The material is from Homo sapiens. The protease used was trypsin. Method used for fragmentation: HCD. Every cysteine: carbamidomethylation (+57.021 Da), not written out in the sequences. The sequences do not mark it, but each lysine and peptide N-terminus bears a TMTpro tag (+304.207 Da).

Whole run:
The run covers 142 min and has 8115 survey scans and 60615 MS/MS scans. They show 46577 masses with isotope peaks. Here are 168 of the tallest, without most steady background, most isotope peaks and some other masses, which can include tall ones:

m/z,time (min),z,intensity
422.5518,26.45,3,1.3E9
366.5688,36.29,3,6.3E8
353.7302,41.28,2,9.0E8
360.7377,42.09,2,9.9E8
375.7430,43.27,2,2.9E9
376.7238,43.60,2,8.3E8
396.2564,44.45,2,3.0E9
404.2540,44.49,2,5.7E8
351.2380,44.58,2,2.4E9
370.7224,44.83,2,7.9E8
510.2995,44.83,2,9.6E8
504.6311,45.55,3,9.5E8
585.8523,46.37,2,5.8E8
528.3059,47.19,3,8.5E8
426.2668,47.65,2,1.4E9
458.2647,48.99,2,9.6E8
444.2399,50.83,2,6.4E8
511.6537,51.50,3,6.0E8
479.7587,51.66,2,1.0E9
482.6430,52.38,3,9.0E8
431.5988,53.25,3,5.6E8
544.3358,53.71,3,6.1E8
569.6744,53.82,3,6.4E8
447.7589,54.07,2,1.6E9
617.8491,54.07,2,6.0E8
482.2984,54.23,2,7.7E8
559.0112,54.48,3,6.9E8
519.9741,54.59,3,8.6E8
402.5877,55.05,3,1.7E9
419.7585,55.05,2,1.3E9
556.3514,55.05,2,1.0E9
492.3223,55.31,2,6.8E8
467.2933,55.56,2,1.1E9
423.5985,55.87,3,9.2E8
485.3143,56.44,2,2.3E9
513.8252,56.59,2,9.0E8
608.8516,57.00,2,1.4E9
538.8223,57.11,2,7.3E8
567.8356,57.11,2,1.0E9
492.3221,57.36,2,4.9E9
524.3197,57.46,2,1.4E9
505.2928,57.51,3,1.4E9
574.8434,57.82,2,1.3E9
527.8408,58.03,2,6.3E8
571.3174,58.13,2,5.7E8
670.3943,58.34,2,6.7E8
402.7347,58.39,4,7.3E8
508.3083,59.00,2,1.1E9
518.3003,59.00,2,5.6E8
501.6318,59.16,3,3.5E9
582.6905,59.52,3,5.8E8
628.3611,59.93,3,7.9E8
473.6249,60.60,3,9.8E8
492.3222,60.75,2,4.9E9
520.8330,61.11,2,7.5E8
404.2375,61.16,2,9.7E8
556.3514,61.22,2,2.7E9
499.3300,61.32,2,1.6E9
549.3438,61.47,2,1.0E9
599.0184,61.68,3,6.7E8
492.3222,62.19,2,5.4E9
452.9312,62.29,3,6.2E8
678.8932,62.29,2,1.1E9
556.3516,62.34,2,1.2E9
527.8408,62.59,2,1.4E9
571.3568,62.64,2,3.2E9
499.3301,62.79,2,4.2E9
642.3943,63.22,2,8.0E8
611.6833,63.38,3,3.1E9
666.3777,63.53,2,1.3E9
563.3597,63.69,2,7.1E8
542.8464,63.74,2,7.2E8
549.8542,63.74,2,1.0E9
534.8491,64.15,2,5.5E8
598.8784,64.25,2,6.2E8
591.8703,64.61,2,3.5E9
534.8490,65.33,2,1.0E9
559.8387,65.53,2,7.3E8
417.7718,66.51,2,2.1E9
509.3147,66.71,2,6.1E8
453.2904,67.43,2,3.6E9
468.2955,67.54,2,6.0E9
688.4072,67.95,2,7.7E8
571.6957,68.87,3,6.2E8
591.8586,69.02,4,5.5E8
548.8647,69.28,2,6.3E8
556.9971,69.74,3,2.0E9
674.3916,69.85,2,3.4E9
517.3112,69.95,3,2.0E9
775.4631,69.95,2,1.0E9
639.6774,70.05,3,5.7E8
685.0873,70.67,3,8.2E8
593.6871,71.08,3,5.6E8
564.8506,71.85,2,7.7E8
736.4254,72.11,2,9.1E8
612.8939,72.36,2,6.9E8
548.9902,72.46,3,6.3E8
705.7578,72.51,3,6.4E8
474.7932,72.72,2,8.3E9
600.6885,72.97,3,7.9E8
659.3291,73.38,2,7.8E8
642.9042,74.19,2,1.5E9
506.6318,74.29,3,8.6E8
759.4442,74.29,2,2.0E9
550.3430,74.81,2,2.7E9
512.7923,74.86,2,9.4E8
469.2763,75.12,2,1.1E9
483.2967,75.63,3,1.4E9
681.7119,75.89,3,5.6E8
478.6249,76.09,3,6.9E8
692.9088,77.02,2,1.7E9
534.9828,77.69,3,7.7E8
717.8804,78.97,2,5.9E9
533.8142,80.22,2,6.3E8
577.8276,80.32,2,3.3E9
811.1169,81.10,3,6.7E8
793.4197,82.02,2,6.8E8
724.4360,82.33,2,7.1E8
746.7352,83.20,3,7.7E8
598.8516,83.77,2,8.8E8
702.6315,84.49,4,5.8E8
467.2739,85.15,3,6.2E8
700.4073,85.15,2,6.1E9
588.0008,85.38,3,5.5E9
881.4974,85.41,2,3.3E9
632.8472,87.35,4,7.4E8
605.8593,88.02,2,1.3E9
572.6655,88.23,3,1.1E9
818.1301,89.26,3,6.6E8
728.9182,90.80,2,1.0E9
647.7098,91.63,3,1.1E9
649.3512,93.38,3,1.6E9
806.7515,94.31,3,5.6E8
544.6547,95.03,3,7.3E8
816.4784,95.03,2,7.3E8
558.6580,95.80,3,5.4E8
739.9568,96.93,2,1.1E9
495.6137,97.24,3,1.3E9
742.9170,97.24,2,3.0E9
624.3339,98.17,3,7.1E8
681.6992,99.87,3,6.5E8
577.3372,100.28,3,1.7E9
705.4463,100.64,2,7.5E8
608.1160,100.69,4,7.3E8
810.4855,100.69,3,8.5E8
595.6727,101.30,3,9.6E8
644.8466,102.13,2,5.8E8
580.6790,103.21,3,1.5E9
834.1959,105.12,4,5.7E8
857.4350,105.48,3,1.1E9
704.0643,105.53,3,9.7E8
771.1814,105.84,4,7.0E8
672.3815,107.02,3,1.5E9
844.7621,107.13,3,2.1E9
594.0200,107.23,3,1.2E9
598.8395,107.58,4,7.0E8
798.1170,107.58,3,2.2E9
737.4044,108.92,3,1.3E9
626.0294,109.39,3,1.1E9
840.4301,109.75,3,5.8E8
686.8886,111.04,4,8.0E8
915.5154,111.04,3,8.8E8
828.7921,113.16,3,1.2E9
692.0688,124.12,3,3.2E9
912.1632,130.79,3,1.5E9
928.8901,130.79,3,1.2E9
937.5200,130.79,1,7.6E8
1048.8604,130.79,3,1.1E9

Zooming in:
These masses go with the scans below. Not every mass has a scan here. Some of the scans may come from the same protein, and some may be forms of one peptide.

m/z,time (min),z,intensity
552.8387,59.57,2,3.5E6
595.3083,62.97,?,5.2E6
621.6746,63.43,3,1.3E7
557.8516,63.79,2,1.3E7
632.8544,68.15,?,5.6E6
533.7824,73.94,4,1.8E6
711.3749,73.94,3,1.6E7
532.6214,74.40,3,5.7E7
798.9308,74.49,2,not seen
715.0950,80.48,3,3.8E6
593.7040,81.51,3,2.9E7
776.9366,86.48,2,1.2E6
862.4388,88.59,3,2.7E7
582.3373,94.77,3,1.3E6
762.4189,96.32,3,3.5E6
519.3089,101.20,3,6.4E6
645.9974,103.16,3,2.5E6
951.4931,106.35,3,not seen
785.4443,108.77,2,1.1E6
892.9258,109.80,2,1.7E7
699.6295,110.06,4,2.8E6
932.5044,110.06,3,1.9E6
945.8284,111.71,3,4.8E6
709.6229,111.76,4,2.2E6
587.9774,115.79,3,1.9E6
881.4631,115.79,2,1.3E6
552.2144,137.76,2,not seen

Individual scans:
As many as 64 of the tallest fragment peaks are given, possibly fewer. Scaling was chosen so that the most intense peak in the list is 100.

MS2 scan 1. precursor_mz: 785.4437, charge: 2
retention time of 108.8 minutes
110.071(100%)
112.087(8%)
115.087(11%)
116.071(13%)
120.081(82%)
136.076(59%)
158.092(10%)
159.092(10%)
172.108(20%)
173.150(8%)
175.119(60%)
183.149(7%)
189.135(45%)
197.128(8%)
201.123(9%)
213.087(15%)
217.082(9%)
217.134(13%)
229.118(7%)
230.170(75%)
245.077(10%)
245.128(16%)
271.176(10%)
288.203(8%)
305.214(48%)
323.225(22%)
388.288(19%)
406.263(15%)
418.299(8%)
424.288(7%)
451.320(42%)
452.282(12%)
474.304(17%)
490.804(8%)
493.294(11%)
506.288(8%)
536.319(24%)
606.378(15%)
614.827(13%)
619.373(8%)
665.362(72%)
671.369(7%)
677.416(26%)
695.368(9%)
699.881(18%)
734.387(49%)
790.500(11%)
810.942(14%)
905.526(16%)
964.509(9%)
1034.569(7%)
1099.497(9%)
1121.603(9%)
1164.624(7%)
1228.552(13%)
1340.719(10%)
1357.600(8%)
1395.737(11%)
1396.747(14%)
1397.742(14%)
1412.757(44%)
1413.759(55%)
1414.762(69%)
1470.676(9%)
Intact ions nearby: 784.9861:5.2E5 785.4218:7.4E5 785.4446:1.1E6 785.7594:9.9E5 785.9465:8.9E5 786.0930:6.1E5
Potential peptides: {"TSLALDESLFR[Methyl]": "85%", "none of these": "15%"}
Source protein: Polyadenylate-binding protein 2 (PABPN1, Q86U42) (or a close relative)
Fragment annotation: 120.081 = imm. F | 665.362 = y(5) | 305.214 = tag ion | 189.135 = y(1) | 677.416 = b(4) | 536.319 = y(4) | 172.108 = y(1)-17 | 905.526 = b(6) | 606.378 = b(3) | 406.263 = b(1) | 790.500 = b(5) | 493.294 = b(2) | 964.509 = y(8) | 1121.603 = b(8) | 1164.624 = y(10) | 1034.569 = b(7)

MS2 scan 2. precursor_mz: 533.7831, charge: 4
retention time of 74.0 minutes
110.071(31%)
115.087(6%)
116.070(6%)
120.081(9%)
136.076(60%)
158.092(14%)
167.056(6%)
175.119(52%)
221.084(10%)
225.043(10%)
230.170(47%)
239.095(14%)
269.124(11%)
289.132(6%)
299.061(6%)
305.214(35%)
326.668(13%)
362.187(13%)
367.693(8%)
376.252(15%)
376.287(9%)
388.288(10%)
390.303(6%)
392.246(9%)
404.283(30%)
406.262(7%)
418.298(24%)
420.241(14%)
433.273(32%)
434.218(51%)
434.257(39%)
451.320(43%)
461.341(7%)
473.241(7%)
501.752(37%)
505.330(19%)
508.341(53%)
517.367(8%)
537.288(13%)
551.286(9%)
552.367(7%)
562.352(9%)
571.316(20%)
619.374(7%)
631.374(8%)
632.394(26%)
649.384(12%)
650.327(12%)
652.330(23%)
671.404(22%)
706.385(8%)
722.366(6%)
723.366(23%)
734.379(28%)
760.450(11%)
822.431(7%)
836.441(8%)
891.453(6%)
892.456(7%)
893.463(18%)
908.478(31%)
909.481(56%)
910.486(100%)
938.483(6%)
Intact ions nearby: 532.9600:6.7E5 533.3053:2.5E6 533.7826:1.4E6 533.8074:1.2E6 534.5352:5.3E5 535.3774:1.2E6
Potential peptides: {"EHYPNGVCTVYGK": "99%"}
Source protein: F-actin-capping protein subunit alpha-2 (CAPZA2, P47755)
Fragment annotation: 136.076 = imm. Y | 508.341 = y(2) | 451.320 = y(1) | 434.257 = b(1) | 501.752 = b(6)(2+) | 305.214 = tag ion | 110.071 = imm. H | 734.379 = b(3) | 671.404 = y(3) | 571.316 = b(2) | 269.124 = int(PNG) | 551.286 = b(7)(2+) | 706.385 = a(3) | 367.693 = b(3)(2+) | 406.262 = a(1) | 473.241 = b(5)(2+)

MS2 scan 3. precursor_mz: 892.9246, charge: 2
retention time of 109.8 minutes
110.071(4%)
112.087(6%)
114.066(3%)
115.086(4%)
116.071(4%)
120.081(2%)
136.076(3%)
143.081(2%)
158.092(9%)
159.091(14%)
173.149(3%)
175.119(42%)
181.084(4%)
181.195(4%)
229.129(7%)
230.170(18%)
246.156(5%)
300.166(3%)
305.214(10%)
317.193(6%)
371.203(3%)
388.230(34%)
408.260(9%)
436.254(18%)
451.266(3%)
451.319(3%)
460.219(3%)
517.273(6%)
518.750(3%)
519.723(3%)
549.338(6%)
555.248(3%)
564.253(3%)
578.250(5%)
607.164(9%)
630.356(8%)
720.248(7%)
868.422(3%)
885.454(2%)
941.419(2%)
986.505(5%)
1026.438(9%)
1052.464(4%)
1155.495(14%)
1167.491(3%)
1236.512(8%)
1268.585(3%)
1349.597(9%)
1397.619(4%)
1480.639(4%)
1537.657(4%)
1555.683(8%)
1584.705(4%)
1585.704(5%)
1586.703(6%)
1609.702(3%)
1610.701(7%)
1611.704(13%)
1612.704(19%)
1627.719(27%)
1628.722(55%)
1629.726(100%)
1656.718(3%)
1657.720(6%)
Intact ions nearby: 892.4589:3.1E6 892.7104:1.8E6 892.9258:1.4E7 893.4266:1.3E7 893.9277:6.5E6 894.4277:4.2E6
Potential peptides: {"MGIEQNMCEVNR": "60%", "MIGEQNMCEVNR": "30%"}
Two adjacent residues could be the other way round.
Source protein: Serine-protein kinase ATM (ATM, Q13315), if the peptide is right
Fragment annotation under the best match: 175.119 = y(1) | 388.230 = y(3) | 436.254 = b(1) | 305.214 = tag ion | 158.092 = y(1)-17 | 408.260 = a(1) | 1349.597 = y(11) | 517.273 = y(4) | 112.087 = imm. R-17 | 1397.619 = b(9) | 1268.585 = b(8) | 371.203 = y(3)-17

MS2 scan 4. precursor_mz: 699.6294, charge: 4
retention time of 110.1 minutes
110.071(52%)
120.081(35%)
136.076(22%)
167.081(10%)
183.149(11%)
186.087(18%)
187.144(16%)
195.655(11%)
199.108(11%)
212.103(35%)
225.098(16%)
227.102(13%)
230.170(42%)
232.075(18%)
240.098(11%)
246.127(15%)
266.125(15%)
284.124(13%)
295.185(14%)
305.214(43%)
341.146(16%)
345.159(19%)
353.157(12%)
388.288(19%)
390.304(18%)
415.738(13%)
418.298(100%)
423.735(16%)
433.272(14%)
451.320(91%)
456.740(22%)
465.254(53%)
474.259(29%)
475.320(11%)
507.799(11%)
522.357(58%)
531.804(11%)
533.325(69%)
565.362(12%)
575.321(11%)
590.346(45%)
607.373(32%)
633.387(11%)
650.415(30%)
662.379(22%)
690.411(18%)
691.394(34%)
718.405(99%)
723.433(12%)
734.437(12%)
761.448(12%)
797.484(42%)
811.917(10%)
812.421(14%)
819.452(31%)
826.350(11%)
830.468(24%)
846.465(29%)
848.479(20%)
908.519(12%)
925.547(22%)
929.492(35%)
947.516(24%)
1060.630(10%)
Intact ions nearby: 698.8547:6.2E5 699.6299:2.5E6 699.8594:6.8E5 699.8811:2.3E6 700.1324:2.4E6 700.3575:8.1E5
Potential peptides: {"IDGQQTIIACIESHQFQAK": "99%"}
Source protein: F-actin-capping protein subunit alpha-2 (CAPZA2, P47755)
Fragment annotation: 418.298 = b(1) | 718.405 = b(4) | 451.320 = y(1) | 533.325 = b(2) | 522.357 = y(2) | 110.071 = imm. H | 590.346 = b(3) | 305.214 = tag ion | 797.484 = y(4) | 929.492 = b(6)-18 | 120.081 = imm. F | 650.415 = y(3) | 846.465 = b(5) | 947.516 = b(6) | 925.547 = y(5) | 345.159 = int(IAC) | 390.304 = a(1) | 690.411 = a(4) | 186.087 = int(GQ) | 232.075 = int(AC) | 225.098 = int(SH) | 266.125 = int(HQ) | 812.421 = y(11)(2+) isotope | 908.519 = y(5)-17 | 353.157 = int(SHQ) | 531.804 = y(6)(2+) | 575.321 = y(7)(2+) | 633.387 = y(3)-17 | 811.917 = y(11)(2+)

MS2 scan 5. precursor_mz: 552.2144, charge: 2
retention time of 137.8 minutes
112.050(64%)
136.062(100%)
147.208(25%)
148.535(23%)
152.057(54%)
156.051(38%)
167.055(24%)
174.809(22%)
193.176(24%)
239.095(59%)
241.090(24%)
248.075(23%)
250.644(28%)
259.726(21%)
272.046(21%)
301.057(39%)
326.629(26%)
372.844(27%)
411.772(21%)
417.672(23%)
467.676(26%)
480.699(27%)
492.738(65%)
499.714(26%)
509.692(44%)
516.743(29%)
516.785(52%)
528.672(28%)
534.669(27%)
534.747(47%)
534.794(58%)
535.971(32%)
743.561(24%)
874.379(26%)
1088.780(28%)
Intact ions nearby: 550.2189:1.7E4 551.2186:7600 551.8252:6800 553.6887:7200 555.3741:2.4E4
Potential peptides: no confident match

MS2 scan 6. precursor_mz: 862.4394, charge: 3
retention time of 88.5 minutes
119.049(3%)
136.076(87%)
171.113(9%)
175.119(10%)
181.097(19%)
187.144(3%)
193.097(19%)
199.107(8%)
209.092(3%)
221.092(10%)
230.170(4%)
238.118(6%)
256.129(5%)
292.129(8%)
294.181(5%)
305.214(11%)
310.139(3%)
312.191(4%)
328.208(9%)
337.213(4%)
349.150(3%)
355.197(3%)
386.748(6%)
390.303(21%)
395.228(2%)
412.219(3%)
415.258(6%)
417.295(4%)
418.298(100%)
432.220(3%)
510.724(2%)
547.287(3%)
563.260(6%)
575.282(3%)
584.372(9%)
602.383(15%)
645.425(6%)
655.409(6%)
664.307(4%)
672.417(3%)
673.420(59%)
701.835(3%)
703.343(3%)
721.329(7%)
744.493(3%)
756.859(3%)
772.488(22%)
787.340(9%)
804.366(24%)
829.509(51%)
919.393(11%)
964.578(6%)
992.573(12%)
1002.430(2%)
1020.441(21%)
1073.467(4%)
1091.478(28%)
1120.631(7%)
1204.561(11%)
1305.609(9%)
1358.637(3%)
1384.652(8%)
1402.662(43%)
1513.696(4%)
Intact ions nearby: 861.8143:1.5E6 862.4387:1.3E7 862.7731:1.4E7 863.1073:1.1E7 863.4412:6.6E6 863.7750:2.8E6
Potential peptides: unidentified

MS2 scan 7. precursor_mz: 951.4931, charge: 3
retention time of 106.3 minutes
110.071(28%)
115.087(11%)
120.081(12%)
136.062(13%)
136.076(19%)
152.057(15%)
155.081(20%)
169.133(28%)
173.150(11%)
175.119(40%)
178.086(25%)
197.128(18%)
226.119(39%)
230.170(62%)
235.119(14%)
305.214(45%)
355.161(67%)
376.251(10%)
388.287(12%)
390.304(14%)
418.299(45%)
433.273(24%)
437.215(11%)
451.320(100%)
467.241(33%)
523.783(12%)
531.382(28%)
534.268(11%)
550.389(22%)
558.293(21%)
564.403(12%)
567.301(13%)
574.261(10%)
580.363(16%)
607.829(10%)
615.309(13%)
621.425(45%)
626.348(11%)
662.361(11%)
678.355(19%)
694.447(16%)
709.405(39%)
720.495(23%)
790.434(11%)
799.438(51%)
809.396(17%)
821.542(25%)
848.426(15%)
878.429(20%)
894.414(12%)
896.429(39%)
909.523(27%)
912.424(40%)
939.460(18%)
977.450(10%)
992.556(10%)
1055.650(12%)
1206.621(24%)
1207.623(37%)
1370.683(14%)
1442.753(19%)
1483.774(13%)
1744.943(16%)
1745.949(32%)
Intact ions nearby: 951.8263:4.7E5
Potential peptides: {"QMNMSPPP[Oxidation]GNAGPVIMSIEEK via the M+1 peak": "40%", "QMNMSPPPGNAGPVIM[Oxidation]SIEEK via the M+1 peak": "30%", "QMNMSP[Oxidation]PPGNAGPVIMSIEEK via the M+1 peak": "5%", "QMNMSPP[Oxidation]PGNAGPVIMSIEEK via the M+1 peak": "5%", "none of these": "20%"}
Localization is not certain.
Source protein: Polyadenylate-binding protein 2 (PABPN1, Q86U42) (or a close relative)
Fragment annotation under the best match: 451.320 = y(1) | 305.214 = tag ion | 226.119 = int(AGP) | 709.405 = y(3) | 896.429 = b(5) | 909.523 = y(5) | 433.273 = b(1) | 678.355 = b(3) | 809.396 = b(4) | 580.363 = y(2)

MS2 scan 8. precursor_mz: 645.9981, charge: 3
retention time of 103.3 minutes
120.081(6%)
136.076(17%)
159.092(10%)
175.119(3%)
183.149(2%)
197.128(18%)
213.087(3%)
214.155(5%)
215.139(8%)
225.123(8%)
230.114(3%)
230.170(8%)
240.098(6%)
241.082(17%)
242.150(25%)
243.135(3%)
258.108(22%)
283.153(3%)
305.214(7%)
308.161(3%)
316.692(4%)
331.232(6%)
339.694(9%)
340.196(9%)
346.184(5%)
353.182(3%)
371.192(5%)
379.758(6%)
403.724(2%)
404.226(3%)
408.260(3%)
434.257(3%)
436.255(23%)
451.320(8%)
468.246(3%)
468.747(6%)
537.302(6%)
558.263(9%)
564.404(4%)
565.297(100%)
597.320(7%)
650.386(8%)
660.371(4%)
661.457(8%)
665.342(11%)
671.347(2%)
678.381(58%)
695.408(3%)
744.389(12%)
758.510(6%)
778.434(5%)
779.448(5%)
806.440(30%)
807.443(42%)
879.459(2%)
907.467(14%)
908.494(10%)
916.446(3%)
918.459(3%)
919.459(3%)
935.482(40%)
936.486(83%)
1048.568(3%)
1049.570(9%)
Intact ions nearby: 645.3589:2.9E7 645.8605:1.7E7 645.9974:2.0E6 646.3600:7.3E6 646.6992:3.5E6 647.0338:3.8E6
Potential peptides: {"EYFYISSAIPDNGR": "90%"}
Source protein: Ephrin-A5 (EFNA5, P52803)
Fragment annotation: 136.076 = imm. Y | 744.389 = b(3) | 558.263 = y(5) | 305.214 = tag ion | 597.320 = b(2) | 120.081 = imm. F | 346.184 = y(3) | 916.446 = y(9) | 434.257 = b(1) | 175.119 = y(1) | 671.347 = y(6)

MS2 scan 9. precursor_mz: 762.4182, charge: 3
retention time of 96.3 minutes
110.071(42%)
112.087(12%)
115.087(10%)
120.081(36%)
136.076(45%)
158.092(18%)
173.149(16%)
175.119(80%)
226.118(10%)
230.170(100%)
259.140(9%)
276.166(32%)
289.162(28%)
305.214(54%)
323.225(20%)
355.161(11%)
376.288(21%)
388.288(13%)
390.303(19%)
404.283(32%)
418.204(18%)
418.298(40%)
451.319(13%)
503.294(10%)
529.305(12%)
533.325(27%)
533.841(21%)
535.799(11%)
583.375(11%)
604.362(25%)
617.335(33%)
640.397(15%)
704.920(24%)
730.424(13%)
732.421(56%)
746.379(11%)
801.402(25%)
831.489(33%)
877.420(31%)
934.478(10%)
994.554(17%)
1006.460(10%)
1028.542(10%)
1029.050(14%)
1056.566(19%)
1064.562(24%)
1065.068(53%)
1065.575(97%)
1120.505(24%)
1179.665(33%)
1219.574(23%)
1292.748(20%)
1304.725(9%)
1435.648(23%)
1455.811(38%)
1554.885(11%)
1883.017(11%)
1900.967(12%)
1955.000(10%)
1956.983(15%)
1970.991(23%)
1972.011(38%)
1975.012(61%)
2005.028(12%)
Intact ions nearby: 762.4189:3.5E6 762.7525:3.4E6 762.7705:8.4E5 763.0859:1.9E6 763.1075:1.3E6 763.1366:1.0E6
Potential peptides: {"LKSEVNEMENNLTR": "99%"}
Source protein: TGF-beta-activated kinase 1 and MAP3K7-binding protein 2 (TAB2, Q9NYJ8)
Fragment annotation: 175.119 = y(1) | 305.214 = tag ion | 418.298 = b(1) | 617.335 = y(5) | 276.166 = y(2) | 877.420 = y(7) | 1120.505 = y(9) | 704.920 = b(7)(2+) | 1219.574 = y(10) | 1435.648 = y(12) | 533.841 = b(4)(2+) | 390.303 = a(1) | 158.092 = y(1)-17 | 640.397 = b(6)(2+) | 112.087 = imm. R-17 | 746.379 = y(6) | 583.375 = b(5)(2+) | 503.294 = y(4) | 1006.460 = y(8) | 934.478 = y(13)(2+) | 259.140 = y(2)-17

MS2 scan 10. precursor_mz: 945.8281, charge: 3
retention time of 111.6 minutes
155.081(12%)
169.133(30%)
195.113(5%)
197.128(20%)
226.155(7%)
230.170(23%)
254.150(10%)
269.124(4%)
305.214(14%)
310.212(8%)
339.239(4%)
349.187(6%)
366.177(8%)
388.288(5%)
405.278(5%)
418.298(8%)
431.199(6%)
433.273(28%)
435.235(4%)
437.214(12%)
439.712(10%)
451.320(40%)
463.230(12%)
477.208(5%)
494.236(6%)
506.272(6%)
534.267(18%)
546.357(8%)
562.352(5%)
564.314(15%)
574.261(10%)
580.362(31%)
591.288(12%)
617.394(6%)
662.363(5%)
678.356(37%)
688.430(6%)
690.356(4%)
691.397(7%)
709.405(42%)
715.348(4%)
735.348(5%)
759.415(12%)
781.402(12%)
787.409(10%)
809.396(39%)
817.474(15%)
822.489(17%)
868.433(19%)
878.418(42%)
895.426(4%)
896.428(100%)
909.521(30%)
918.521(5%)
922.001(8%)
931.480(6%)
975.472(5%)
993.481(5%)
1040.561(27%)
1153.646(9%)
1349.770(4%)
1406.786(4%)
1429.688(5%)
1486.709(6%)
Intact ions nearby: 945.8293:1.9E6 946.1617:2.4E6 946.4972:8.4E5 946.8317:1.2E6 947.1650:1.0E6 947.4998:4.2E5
Potential peptides: {"QMNMSPPPGNAGPVIMSIEEK": "99%"}
Source protein: Polyadenylate-binding protein 2 (PABPN1, Q86U42) (or a close relative)
Fragment annotation: 896.428 = b(5) | 878.418 = b(5)-18 | 709.405 = y(3) | 451.320 = y(1) | 809.396 = b(4) | 678.356 = b(3) | 580.362 = y(2) | 169.133 = int(PV-28) | 909.521 = y(5) | 433.273 = b(1) | 1040.561 = y(6) | 197.128 = int(PV) | 868.433 = a(5) | 534.267 = int(PPPGNA) | 822.489 = y(4) | 564.314 = b(2) | 305.214 = tag ion | 155.081 = int(PG) | 437.214 = int(PPGNA) | 781.402 = a(4) | 463.230 = int(PPPGN) | 254.150 = int(GPV) | 1153.646 = y(7) | 922.001 = y(15)(2+) | 310.212 = int(PVI) | 366.177 = int(PPGN) | 691.397 = y(3)-18 | 494.236 = int(PPGNAG) | 349.187 = int(PPPG) | 1486.709 = b(12) | 975.472 = b(6)-18 | 993.481 = b(6) | 405.278 = a(1) | 195.113 = int(PP) | 562.352 = y(2)-18 | 1429.688 = b(11) | 1406.786 = y(10) | 1349.770 = y(9) | 269.124 = int(PGN)

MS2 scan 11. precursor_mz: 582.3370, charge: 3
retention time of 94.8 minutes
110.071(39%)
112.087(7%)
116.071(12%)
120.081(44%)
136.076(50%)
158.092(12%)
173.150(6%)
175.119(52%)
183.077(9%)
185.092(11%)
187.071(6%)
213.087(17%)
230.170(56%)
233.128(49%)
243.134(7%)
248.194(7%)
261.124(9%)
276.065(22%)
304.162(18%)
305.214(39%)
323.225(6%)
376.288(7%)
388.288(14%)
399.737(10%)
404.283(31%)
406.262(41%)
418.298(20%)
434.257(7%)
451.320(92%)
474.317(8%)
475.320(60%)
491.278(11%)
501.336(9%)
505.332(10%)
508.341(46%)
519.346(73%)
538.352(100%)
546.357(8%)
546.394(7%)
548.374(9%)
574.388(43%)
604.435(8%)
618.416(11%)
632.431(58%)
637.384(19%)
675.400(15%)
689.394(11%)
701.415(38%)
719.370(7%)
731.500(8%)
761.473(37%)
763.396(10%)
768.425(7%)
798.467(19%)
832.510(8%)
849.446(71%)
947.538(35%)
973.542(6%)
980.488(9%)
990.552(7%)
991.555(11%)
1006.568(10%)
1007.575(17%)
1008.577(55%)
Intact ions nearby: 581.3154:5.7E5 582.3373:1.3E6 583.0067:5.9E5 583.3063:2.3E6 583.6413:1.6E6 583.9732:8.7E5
Potential peptides: {"TLLEADPYSK": "99%"}
Source protein: Serine-protein kinase ATM (ATM, Q13315)
Fragment annotation: 538.352 = y(2) | 451.320 = y(1) | 519.346 = b(2) | 632.431 = b(3) | 136.076 = imm. Y | 406.262 = b(1) | 305.214 = tag ion | 701.415 = y(3) | 761.473 = b(4) | 947.538 = b(6) | 798.467 = y(4) | 399.737 = y(4)(2+) | 501.336 = b(2)-18 | 604.435 = a(3) | 832.510 = b(5)
Probable second peptide in the scan: VAVCDMMEGK [z=3] - 475.320 = b(2) | 508.341 = y(2) | 574.388 = b(3) | 637.384 = y(3) | 768.425 = y(4) | 849.446 = b(5) | 980.488 = b(6)

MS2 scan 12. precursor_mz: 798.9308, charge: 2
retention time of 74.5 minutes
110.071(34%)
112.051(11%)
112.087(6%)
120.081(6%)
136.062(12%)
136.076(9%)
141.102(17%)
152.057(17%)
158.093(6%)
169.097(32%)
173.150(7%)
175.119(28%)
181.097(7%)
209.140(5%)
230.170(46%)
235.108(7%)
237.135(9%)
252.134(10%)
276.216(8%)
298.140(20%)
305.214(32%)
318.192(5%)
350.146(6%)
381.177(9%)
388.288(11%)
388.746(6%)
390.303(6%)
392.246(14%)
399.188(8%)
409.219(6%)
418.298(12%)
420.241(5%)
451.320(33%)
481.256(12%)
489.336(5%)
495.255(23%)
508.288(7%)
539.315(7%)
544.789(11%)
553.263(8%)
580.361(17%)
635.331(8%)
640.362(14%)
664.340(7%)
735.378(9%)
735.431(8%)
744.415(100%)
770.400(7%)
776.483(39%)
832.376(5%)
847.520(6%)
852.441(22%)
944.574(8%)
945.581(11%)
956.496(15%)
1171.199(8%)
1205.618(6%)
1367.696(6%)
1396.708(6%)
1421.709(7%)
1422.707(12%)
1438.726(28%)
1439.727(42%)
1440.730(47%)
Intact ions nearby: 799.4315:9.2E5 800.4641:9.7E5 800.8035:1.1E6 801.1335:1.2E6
Potential peptides: {"SFTPDHVVYAR via the M+1 peak": "99%"}
Source protein: Caveolae-associated protein 1 (CAVIN1, Q6NZI2)
Fragment annotation: 744.415 = y(6) | 110.071 = imm. H | 305.214 = tag ion | 175.119 = y(1) | 495.255 = b(6)(2+) | 852.441 = b(5) | 956.496 = y(8) | 392.246 = b(1) | 640.362 = b(3) | 544.789 = b(7)(2+) | 136.076 = imm. Y | 539.315 = b(2) | 508.288 = y(4) | 112.087 = imm. R-17 | 158.093 = y(1)-17 | 350.146 = int(PDH) | 409.219 = y(3) | 120.081 = imm. F

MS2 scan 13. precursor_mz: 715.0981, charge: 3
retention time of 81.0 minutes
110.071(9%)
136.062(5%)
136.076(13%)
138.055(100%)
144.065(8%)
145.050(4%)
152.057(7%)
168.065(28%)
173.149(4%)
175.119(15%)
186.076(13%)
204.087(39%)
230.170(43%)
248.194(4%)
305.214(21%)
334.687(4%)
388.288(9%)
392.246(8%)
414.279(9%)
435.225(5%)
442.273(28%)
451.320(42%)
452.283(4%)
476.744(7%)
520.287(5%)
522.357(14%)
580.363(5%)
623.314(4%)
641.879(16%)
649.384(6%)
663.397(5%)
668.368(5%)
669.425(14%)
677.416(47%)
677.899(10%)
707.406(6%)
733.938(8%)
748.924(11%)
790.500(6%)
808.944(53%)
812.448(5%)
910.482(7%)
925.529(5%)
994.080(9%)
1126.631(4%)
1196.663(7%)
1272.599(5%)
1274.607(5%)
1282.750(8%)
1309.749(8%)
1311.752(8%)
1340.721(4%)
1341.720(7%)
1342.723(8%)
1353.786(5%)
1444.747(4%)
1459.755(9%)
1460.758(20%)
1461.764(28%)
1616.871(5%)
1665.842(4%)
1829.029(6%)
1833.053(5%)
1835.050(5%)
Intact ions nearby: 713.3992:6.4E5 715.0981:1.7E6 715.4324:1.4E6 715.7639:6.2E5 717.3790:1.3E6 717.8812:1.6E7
Potential peptides: {"SLKESEALPEK": "99%"}
Source protein: Caveolae-associated protein 1 (CAVIN1, Q6NZI2)
Fragment annotation: 677.416 = y(3) | 451.320 = y(1) | 305.214 = tag ion | 641.879 = b(6)(2+) | 392.246 = b(1) | 733.938 = b(8)(2+) | 1282.750 = b(6) | 790.500 = y(4) | 1353.786 = b(7) | 580.363 = y(2)

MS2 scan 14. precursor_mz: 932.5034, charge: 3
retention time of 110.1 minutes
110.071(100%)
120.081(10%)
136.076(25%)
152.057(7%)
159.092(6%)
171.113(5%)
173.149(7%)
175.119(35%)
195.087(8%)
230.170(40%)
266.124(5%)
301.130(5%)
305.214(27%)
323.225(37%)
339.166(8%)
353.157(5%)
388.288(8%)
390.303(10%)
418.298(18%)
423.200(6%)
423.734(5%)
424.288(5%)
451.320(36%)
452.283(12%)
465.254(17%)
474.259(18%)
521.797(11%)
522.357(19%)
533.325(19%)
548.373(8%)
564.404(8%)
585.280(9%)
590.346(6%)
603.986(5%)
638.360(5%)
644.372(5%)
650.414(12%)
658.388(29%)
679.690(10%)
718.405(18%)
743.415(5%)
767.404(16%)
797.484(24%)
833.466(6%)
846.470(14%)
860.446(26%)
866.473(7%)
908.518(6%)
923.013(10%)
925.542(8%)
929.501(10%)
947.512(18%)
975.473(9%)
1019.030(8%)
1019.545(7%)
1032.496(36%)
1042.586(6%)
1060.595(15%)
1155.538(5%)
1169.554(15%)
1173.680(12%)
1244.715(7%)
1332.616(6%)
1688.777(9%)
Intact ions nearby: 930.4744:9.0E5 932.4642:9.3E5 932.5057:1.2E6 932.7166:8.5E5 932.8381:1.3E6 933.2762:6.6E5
Same neutral mass as scan 4, at another charge and at about the same time. Shared peaks include scan 4's b(4), b(5), b(6), y(1), y(2), y(3), y(4) and y(5).
Potential peptides: {"IDGQQTIIACIESHQFQAK": "99%"}
Source protein: F-actin-capping protein subunit alpha-2 (CAPZA2, P47755)
Fragment annotation: 110.071 = imm. H | 451.320 = y(1) | 305.214 = tag ion | 797.484 = y(4) | 533.325 = b(2) | 522.357 = y(2) | 718.405 = b(4) | 947.512 = b(6) | 418.298 = b(1) | 1060.595 = b(7) | 846.470 = b(5) | 650.414 = y(3) | 1173.680 = b(8) | 120.081 = imm. F | 929.501 = b(6)-18 | 390.303 = a(1) | 925.542 = y(5) | 1244.715 = b(9) | 1042.586 = b(7)-18 | 908.518 = y(5)-17 | 590.346 = b(3) | 353.157 = int(SHQ) | 266.124 = int(HQ)

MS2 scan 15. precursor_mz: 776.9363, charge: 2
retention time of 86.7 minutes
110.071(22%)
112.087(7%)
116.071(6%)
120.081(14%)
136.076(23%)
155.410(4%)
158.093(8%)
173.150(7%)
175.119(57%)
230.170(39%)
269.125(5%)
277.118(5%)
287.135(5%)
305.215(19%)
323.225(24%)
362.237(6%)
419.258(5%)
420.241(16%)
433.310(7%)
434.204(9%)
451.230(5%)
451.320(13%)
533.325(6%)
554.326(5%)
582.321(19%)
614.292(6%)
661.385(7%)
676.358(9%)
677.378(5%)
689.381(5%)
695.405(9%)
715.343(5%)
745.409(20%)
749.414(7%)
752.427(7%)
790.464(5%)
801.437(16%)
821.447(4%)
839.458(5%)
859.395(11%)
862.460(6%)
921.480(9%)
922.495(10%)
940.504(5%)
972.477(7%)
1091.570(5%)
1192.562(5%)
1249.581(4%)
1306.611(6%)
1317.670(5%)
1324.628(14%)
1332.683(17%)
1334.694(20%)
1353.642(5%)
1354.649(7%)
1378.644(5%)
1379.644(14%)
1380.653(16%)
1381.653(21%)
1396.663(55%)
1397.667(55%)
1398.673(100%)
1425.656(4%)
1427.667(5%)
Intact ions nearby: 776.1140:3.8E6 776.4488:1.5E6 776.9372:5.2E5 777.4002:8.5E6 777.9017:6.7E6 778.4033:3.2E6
Potential peptides: unidentified
Seems to contain ions of: GGYIGSTYFER [z=2] - 175.119 = y(1) | 419.258 = b(2) | 451.230 = y(3) | 582.321 = b(3) | 614.292 = y(4) | 695.405 = b(4) | 715.343 = y(5) | 752.427 = b(5) | 839.458 = b(6) | 859.395 = y(7) | 940.504 = b(7) | 972.477 = y(8) | 1192.562 = y(10)

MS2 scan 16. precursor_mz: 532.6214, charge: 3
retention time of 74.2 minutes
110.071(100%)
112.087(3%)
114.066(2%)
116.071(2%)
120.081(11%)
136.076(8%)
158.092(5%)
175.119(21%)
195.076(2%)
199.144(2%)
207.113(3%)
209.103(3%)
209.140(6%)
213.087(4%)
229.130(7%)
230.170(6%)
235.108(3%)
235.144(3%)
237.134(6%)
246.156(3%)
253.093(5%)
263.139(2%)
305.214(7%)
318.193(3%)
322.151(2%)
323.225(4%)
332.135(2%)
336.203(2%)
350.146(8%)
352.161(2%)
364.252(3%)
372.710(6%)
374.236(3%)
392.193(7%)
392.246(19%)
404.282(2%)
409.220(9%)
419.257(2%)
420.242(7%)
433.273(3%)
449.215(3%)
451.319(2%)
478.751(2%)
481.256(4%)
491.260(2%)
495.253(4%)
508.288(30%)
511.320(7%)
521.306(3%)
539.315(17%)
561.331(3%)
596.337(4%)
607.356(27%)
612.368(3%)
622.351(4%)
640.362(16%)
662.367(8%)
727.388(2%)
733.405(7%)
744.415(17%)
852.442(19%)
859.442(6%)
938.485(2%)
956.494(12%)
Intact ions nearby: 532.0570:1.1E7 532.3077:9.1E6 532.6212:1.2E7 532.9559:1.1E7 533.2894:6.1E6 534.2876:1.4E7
Potential peptides: {"SFTPDHVVYAR": "99%"}
Source protein: Caveolae-associated protein 1 (CAVIN1, Q6NZI2)
Fragment annotation: 110.071 = imm. H | 508.288 = y(4) | 607.356 = y(5) | 175.119 = y(1) | 392.246 = b(1) | 852.442 = b(5) | 539.315 = b(2) | 744.415 = y(6) | 640.362 = b(3) | 956.494 = y(8) | 120.081 = imm. F | 409.220 = y(3) | 136.076 = imm. Y | 350.146 = int(PDH) | 305.214 = tag ion | 392.193 = y(3)-17 | 229.130 = y(2)-17 | 511.320 = a(2) | 237.134 = int(HV) | 209.140 = int(HV-28) | 372.710 = y(6)(2+) | 859.442 = y(7) | 158.092 = y(1)-17 | 253.093 = int(DH) | 622.351 = b(3)-18 | 495.253 = b(6)(2+) | 213.087 = int(PD) | 235.108 = int(YA) | 612.368 = a(3) | 207.113 = int(YA-28) | 246.156 = y(2) | 449.215 = int(PDHV) | 235.144 = int(VY-28) | 521.306 = b(2)-18 | 112.087 = imm. R-17 | 364.252 = a(1) | 491.260 = y(4)-17 | 352.161 = int(DHV) | 938.485 = y(8)-18 | 263.139 = int(VY) | 199.144 = int(VV) | 336.203 = int(HVV) | 478.751 = y(8)(2+) | 727.388 = y(6)-17

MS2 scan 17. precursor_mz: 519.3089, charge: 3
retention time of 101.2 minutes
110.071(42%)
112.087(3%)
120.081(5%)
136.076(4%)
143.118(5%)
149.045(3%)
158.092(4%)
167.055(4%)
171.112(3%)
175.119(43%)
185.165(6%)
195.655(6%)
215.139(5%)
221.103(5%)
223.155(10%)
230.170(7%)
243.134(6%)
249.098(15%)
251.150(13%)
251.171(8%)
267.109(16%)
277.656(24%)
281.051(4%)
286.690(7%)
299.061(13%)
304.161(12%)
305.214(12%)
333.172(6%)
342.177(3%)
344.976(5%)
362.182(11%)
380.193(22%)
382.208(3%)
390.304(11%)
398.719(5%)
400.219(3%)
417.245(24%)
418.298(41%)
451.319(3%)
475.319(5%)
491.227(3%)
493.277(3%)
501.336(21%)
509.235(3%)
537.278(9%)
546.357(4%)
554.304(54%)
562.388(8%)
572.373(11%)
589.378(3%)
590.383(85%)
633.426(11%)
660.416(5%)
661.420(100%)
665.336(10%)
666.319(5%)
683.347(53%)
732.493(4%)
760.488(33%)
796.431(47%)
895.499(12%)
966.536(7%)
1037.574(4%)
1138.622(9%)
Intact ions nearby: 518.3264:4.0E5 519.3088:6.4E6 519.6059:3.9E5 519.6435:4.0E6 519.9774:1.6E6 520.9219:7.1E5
Potential peptides: {"ITAAVIEHLER": "99%"}
Source protein: Glutamyl-tRNA(Gln) amidotransferase subunit C, mitochondrial (GATC, O43716)
Fragment annotation: 661.420 = b(4) | 590.383 = b(3) | 554.304 = y(4) | 683.347 = y(5) | 796.431 = y(6) | 175.119 = y(1) | 110.071 = imm. H | 418.298 = b(1) | 760.488 = b(5) | 417.245 = y(3) | 277.656 = y(4)(2+) | 380.193 = int(IEH) | 501.336 = b(2)-18 | 267.109 = int(EH) | 249.098 = int(EH-18) | 251.150 = int(HL) | 304.161 = y(2) | 305.214 = tag ion | 895.499 = y(7) | 390.304 = a(1) | 362.182 = int(IEH-18) | 572.373 = b(3)-18 | 633.426 = a(4) | 665.336 = y(5)-18 | 223.155 = int(HL-28) | 1138.622 = y(10) | 537.278 = y(4)-17 | 562.388 = a(3) | 966.536 = y(8) | 333.172 = y(5)-18(2+) | 243.134 = int(IE) | 143.118 = int(AV-28) | 215.139 = int(IE-28) | 398.719 = y(6)(2+) | 666.319 = y(5)-17 | 732.493 = a(5) | 1037.574 = y(9) | 158.092 = y(1)-17 | 493.277 = int(IEHL) | 342.177 = y(5)(2+) | 400.219 = y(3)-17 | 112.087 = imm. R-17 | 171.112 = int(AV) | 509.235 = int(EHLE)

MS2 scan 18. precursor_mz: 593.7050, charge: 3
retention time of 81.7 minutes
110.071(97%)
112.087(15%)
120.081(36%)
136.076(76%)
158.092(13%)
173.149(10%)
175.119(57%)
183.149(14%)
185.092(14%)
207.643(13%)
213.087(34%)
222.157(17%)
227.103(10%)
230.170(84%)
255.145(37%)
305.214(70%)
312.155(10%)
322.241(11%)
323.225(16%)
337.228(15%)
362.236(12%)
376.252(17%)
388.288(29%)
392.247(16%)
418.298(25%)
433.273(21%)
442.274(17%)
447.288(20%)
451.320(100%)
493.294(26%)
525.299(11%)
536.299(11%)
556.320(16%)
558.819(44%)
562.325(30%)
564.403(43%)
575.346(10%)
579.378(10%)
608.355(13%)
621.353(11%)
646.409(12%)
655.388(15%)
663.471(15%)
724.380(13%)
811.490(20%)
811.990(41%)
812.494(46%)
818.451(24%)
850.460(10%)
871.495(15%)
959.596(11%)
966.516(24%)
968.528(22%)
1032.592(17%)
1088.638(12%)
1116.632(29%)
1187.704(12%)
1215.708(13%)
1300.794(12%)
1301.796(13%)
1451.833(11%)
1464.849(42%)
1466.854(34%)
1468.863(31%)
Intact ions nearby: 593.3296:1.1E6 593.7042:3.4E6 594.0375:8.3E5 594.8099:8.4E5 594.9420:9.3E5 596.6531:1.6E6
Potential peptides: {"IREGQVEVLK": "90%"}
Source protein: Caveolae-associated protein 1 (CAVIN1, Q6NZI2)
Fragment annotation: 451.320 = y(1) | 305.214 = tag ion | 558.819 = b(7)(2+) | 564.403 = y(2) | 1116.632 = b(7) | 418.298 = b(1) | 112.087 = imm. R-17 | 663.471 = y(3) | 871.495 = b(5)-17 | 1215.708 = b(8) | 608.355 = b(8)(2+) | 1088.638 = a(7) | 1187.704 = y(8)-18
Probable second peptide in the scan: QSTQTLYVNVAPR [z=3] - 175.119 = y(1) | 442.274 = y(4) | 556.320 = y(5) | 621.353 = b(3) | 655.388 = y(6) | 818.451 = y(7) | 850.460 = b(5)

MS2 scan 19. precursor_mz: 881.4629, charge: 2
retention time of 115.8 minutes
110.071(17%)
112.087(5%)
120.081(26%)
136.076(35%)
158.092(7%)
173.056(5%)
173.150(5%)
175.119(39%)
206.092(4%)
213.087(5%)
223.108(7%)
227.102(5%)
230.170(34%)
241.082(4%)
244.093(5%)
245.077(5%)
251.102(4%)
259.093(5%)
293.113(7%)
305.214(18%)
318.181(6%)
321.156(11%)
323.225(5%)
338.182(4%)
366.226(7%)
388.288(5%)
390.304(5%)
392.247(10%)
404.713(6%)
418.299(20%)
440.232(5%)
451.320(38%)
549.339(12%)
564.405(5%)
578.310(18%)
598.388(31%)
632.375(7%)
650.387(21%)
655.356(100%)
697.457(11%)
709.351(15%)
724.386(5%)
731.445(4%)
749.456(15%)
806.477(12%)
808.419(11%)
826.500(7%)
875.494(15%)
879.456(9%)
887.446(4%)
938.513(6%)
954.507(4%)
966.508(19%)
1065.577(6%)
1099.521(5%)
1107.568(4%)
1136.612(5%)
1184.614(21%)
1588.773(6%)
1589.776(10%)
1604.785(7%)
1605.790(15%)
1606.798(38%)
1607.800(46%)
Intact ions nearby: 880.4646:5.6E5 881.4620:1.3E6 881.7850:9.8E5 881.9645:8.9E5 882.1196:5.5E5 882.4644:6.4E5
Potential peptides: {"SADMVALDGFIYR": "99%"}
Source protein: Kelch repeat and BTB domain-containing protein 11 (KBTBD11, O94819)
Fragment annotation: 655.356 = y(5) | 175.119 = y(1) | 136.076 = imm. Y | 120.081 = imm. F | 1184.614 = y(10) | 305.214 = tag ion | 578.310 = b(3) | 709.351 = b(4) | 321.156 = y(2)-17 | 808.419 = b(5) | 392.247 = b(1) | 879.456 = b(6) | 158.092 = y(1)-17 | 318.181 = int(GFI) | 112.087 = imm. R-17 | 338.182 = y(2) | 1107.568 = b(8) | 954.507 = y(8)

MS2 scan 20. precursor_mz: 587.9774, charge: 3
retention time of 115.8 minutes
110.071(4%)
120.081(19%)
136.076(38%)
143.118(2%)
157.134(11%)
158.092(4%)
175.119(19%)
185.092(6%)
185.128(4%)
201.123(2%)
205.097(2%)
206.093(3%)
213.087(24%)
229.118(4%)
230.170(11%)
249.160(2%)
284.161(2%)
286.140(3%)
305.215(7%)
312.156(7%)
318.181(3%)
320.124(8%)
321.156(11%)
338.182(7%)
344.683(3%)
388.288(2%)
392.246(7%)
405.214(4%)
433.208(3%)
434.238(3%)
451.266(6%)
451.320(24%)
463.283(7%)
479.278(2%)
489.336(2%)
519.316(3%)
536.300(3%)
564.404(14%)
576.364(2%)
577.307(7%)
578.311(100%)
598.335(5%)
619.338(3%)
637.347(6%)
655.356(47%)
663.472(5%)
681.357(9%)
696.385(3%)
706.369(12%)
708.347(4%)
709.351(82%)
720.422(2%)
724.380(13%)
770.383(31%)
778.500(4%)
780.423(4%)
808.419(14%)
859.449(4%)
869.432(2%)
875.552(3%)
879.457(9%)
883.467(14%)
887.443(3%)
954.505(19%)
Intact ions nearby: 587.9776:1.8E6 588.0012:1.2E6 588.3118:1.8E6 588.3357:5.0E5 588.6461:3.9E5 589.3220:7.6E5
Same neutral mass as scan 19, at another charge and at about the same time. Recurring here: that scan's b(3), b(4), b(5), b(6), y(1), y(2), y(5) and y(8).
Potential peptides: {"SADMVALDGFIYR": "99%"}
Source protein: Kelch repeat and BTB domain-containing protein 11 (KBTBD11, O94819)
Fragment annotation: 578.311 = b(3) | 709.351 = b(4) | 655.356 = y(5) | 136.076 = imm. Y | 770.383 = y(6) | 175.119 = y(1) | 120.081 = imm. F | 954.505 = y(8) | 883.467 = y(7) | 808.419 = b(5) | 321.156 = y(2)-17 | 157.134 = int(AL-28) | 879.457 = b(6) | 681.357 = a(4) | 320.124 = int(DGF) | 305.215 = tag ion | 338.182 = y(2) | 463.283 = b(2) | 392.246 = b(1) | 451.266 = y(3) | 598.335 = y(4) | 158.092 = y(1)-17 | 185.128 = int(AL) | 780.423 = a(5) | 229.118 = int(LD) | 434.238 = y(3)-17 | 433.208 = int(LDGF) | 318.181 = int(GFI) | 286.140 = int(LDG) | 205.097 = int(GF) | 201.123 = int(LD-28)
Probable second peptide in the scan: SSGTSYPDVLK [z=3] - 451.320 = y(1) | 479.278 = b(2) | 536.300 = b(3) | 564.404 = y(2) | 637.347 = b(4) | 663.472 = y(3) | 724.380 = b(5) | 778.500 = y(4) | 875.552 = y(5) | 887.443 = b(6)

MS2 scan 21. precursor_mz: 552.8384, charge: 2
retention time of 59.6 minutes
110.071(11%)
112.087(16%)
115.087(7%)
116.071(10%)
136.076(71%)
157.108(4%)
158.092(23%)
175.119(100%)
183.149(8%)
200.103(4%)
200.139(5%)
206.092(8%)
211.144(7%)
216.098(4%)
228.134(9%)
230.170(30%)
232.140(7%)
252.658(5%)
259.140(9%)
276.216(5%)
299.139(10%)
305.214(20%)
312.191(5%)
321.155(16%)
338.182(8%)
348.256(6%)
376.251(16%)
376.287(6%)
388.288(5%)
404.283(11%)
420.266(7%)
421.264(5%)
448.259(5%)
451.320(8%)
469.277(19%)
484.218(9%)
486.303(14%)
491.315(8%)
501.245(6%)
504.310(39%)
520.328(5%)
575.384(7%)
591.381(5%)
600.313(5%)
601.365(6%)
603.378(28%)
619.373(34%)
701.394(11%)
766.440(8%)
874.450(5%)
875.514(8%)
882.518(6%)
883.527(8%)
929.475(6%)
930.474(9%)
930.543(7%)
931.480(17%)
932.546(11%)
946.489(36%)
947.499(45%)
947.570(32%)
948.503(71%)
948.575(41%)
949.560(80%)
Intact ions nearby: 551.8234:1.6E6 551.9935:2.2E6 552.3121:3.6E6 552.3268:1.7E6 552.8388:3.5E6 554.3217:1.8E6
Potential peptides: {"VSQPLTR": "80%", "none of these": "20%"}
Source protein: Sestrin-3 (SESN3, P58005), if the peptide is right
Fragment annotation: 175.119 = y(1) | 619.373 = b(3) | 158.092 = y(1)-17 | 305.214 = tag ion | 469.277 = y(4)-17 | 112.087 = imm. R-17 | 486.303 = y(4) | 404.283 = b(1) | 701.394 = y(6) | 259.140 = y(2)-17 | 491.315 = b(2) | 376.287 = a(1) | 601.365 = b(3)-18 | 591.381 = a(3) | 312.191 = int(PLT) | 157.108 = y(1)-18

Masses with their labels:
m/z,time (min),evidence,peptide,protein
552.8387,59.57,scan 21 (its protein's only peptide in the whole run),VSQPLTR (uncertain),"SESN3, if the peptide is right (rests on one peptide)"
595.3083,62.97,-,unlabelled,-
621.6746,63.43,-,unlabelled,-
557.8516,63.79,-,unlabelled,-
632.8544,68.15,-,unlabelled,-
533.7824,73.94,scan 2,EHYPNGVCTVYGK,CAPZA2
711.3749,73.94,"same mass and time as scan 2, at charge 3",EHYPNGVCTVYGK,CAPZA2
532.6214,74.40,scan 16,SFTPDHVVYAR,CAVIN1
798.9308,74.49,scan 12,SFTPDHVVYAR via the M+1 peak,CAVIN1
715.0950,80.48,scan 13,SLKESEALPEK,CAVIN1
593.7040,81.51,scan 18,IREGQVEVLK,CAVIN1
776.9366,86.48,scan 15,unlabelled,-
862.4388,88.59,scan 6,unlabelled,-
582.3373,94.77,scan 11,TLLEADPYSK,ATM
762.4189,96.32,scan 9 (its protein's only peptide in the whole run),LKSEVNEMENNLTR,TAB2 (rests on one peptide)
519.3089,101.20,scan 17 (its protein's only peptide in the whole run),ITAAVIEHLER,GATC (rests on one peptide)
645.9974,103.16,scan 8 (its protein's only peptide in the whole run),EYFYISSAIPDNGR,EFNA5 (rests on one peptide)
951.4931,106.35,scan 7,QMNMSPPP[Oxidation]GNAGPVIMSIEEK via the M+1 peak (site uncertain),PABPN1 (or a close relative)
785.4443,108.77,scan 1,TSLALDESLFR[Methyl],PABPN1 (or a close relative)
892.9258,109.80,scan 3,MGIEQNMCEVNR (uncertain),"ATM, if the peptide is right"
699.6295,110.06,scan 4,IDGQQTIIACIESHQFQAK,CAPZA2
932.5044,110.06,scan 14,IDGQQTIIACIESHQFQAK,CAPZA2
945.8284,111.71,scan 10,QMNMSPPPGNAGPVIMSIEEK,PABPN1 (or a close relative)
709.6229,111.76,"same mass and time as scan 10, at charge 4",QMNMSPPPGNAGPVIMSIEEK,PABPN1 (or a close relative)
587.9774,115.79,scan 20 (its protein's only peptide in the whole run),SADMVALDGFIYR,KBTBD11 (rests on one peptide)
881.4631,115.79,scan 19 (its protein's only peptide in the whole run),SADMVALDGFIYR,KBTBD11 (rests on one peptide)
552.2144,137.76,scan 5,unlabelled,-

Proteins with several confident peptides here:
- Scans 1, 7 and 10: 2 peptides of Polyadenylate-binding protein 2 (PABPN1, Q86U42). These scans cover residues 146-166 and 228-238 of its 306 residues. Each could also come from a close relative.
- Scans 2, 4 and 14: 2 peptides of F-actin-capping protein subunit alpha-2 (CAPZA2, P47755). These scans cover residues 134-146 and 148-166 of its 286 residues.
- Scans 12, 13, 16 and 18: 3 peptides of Caveolae-associated protein 1 (CAVIN1, Q6NZI2). These scans cover residues 171-181, 300-310 and 328-337 of its 390 residues.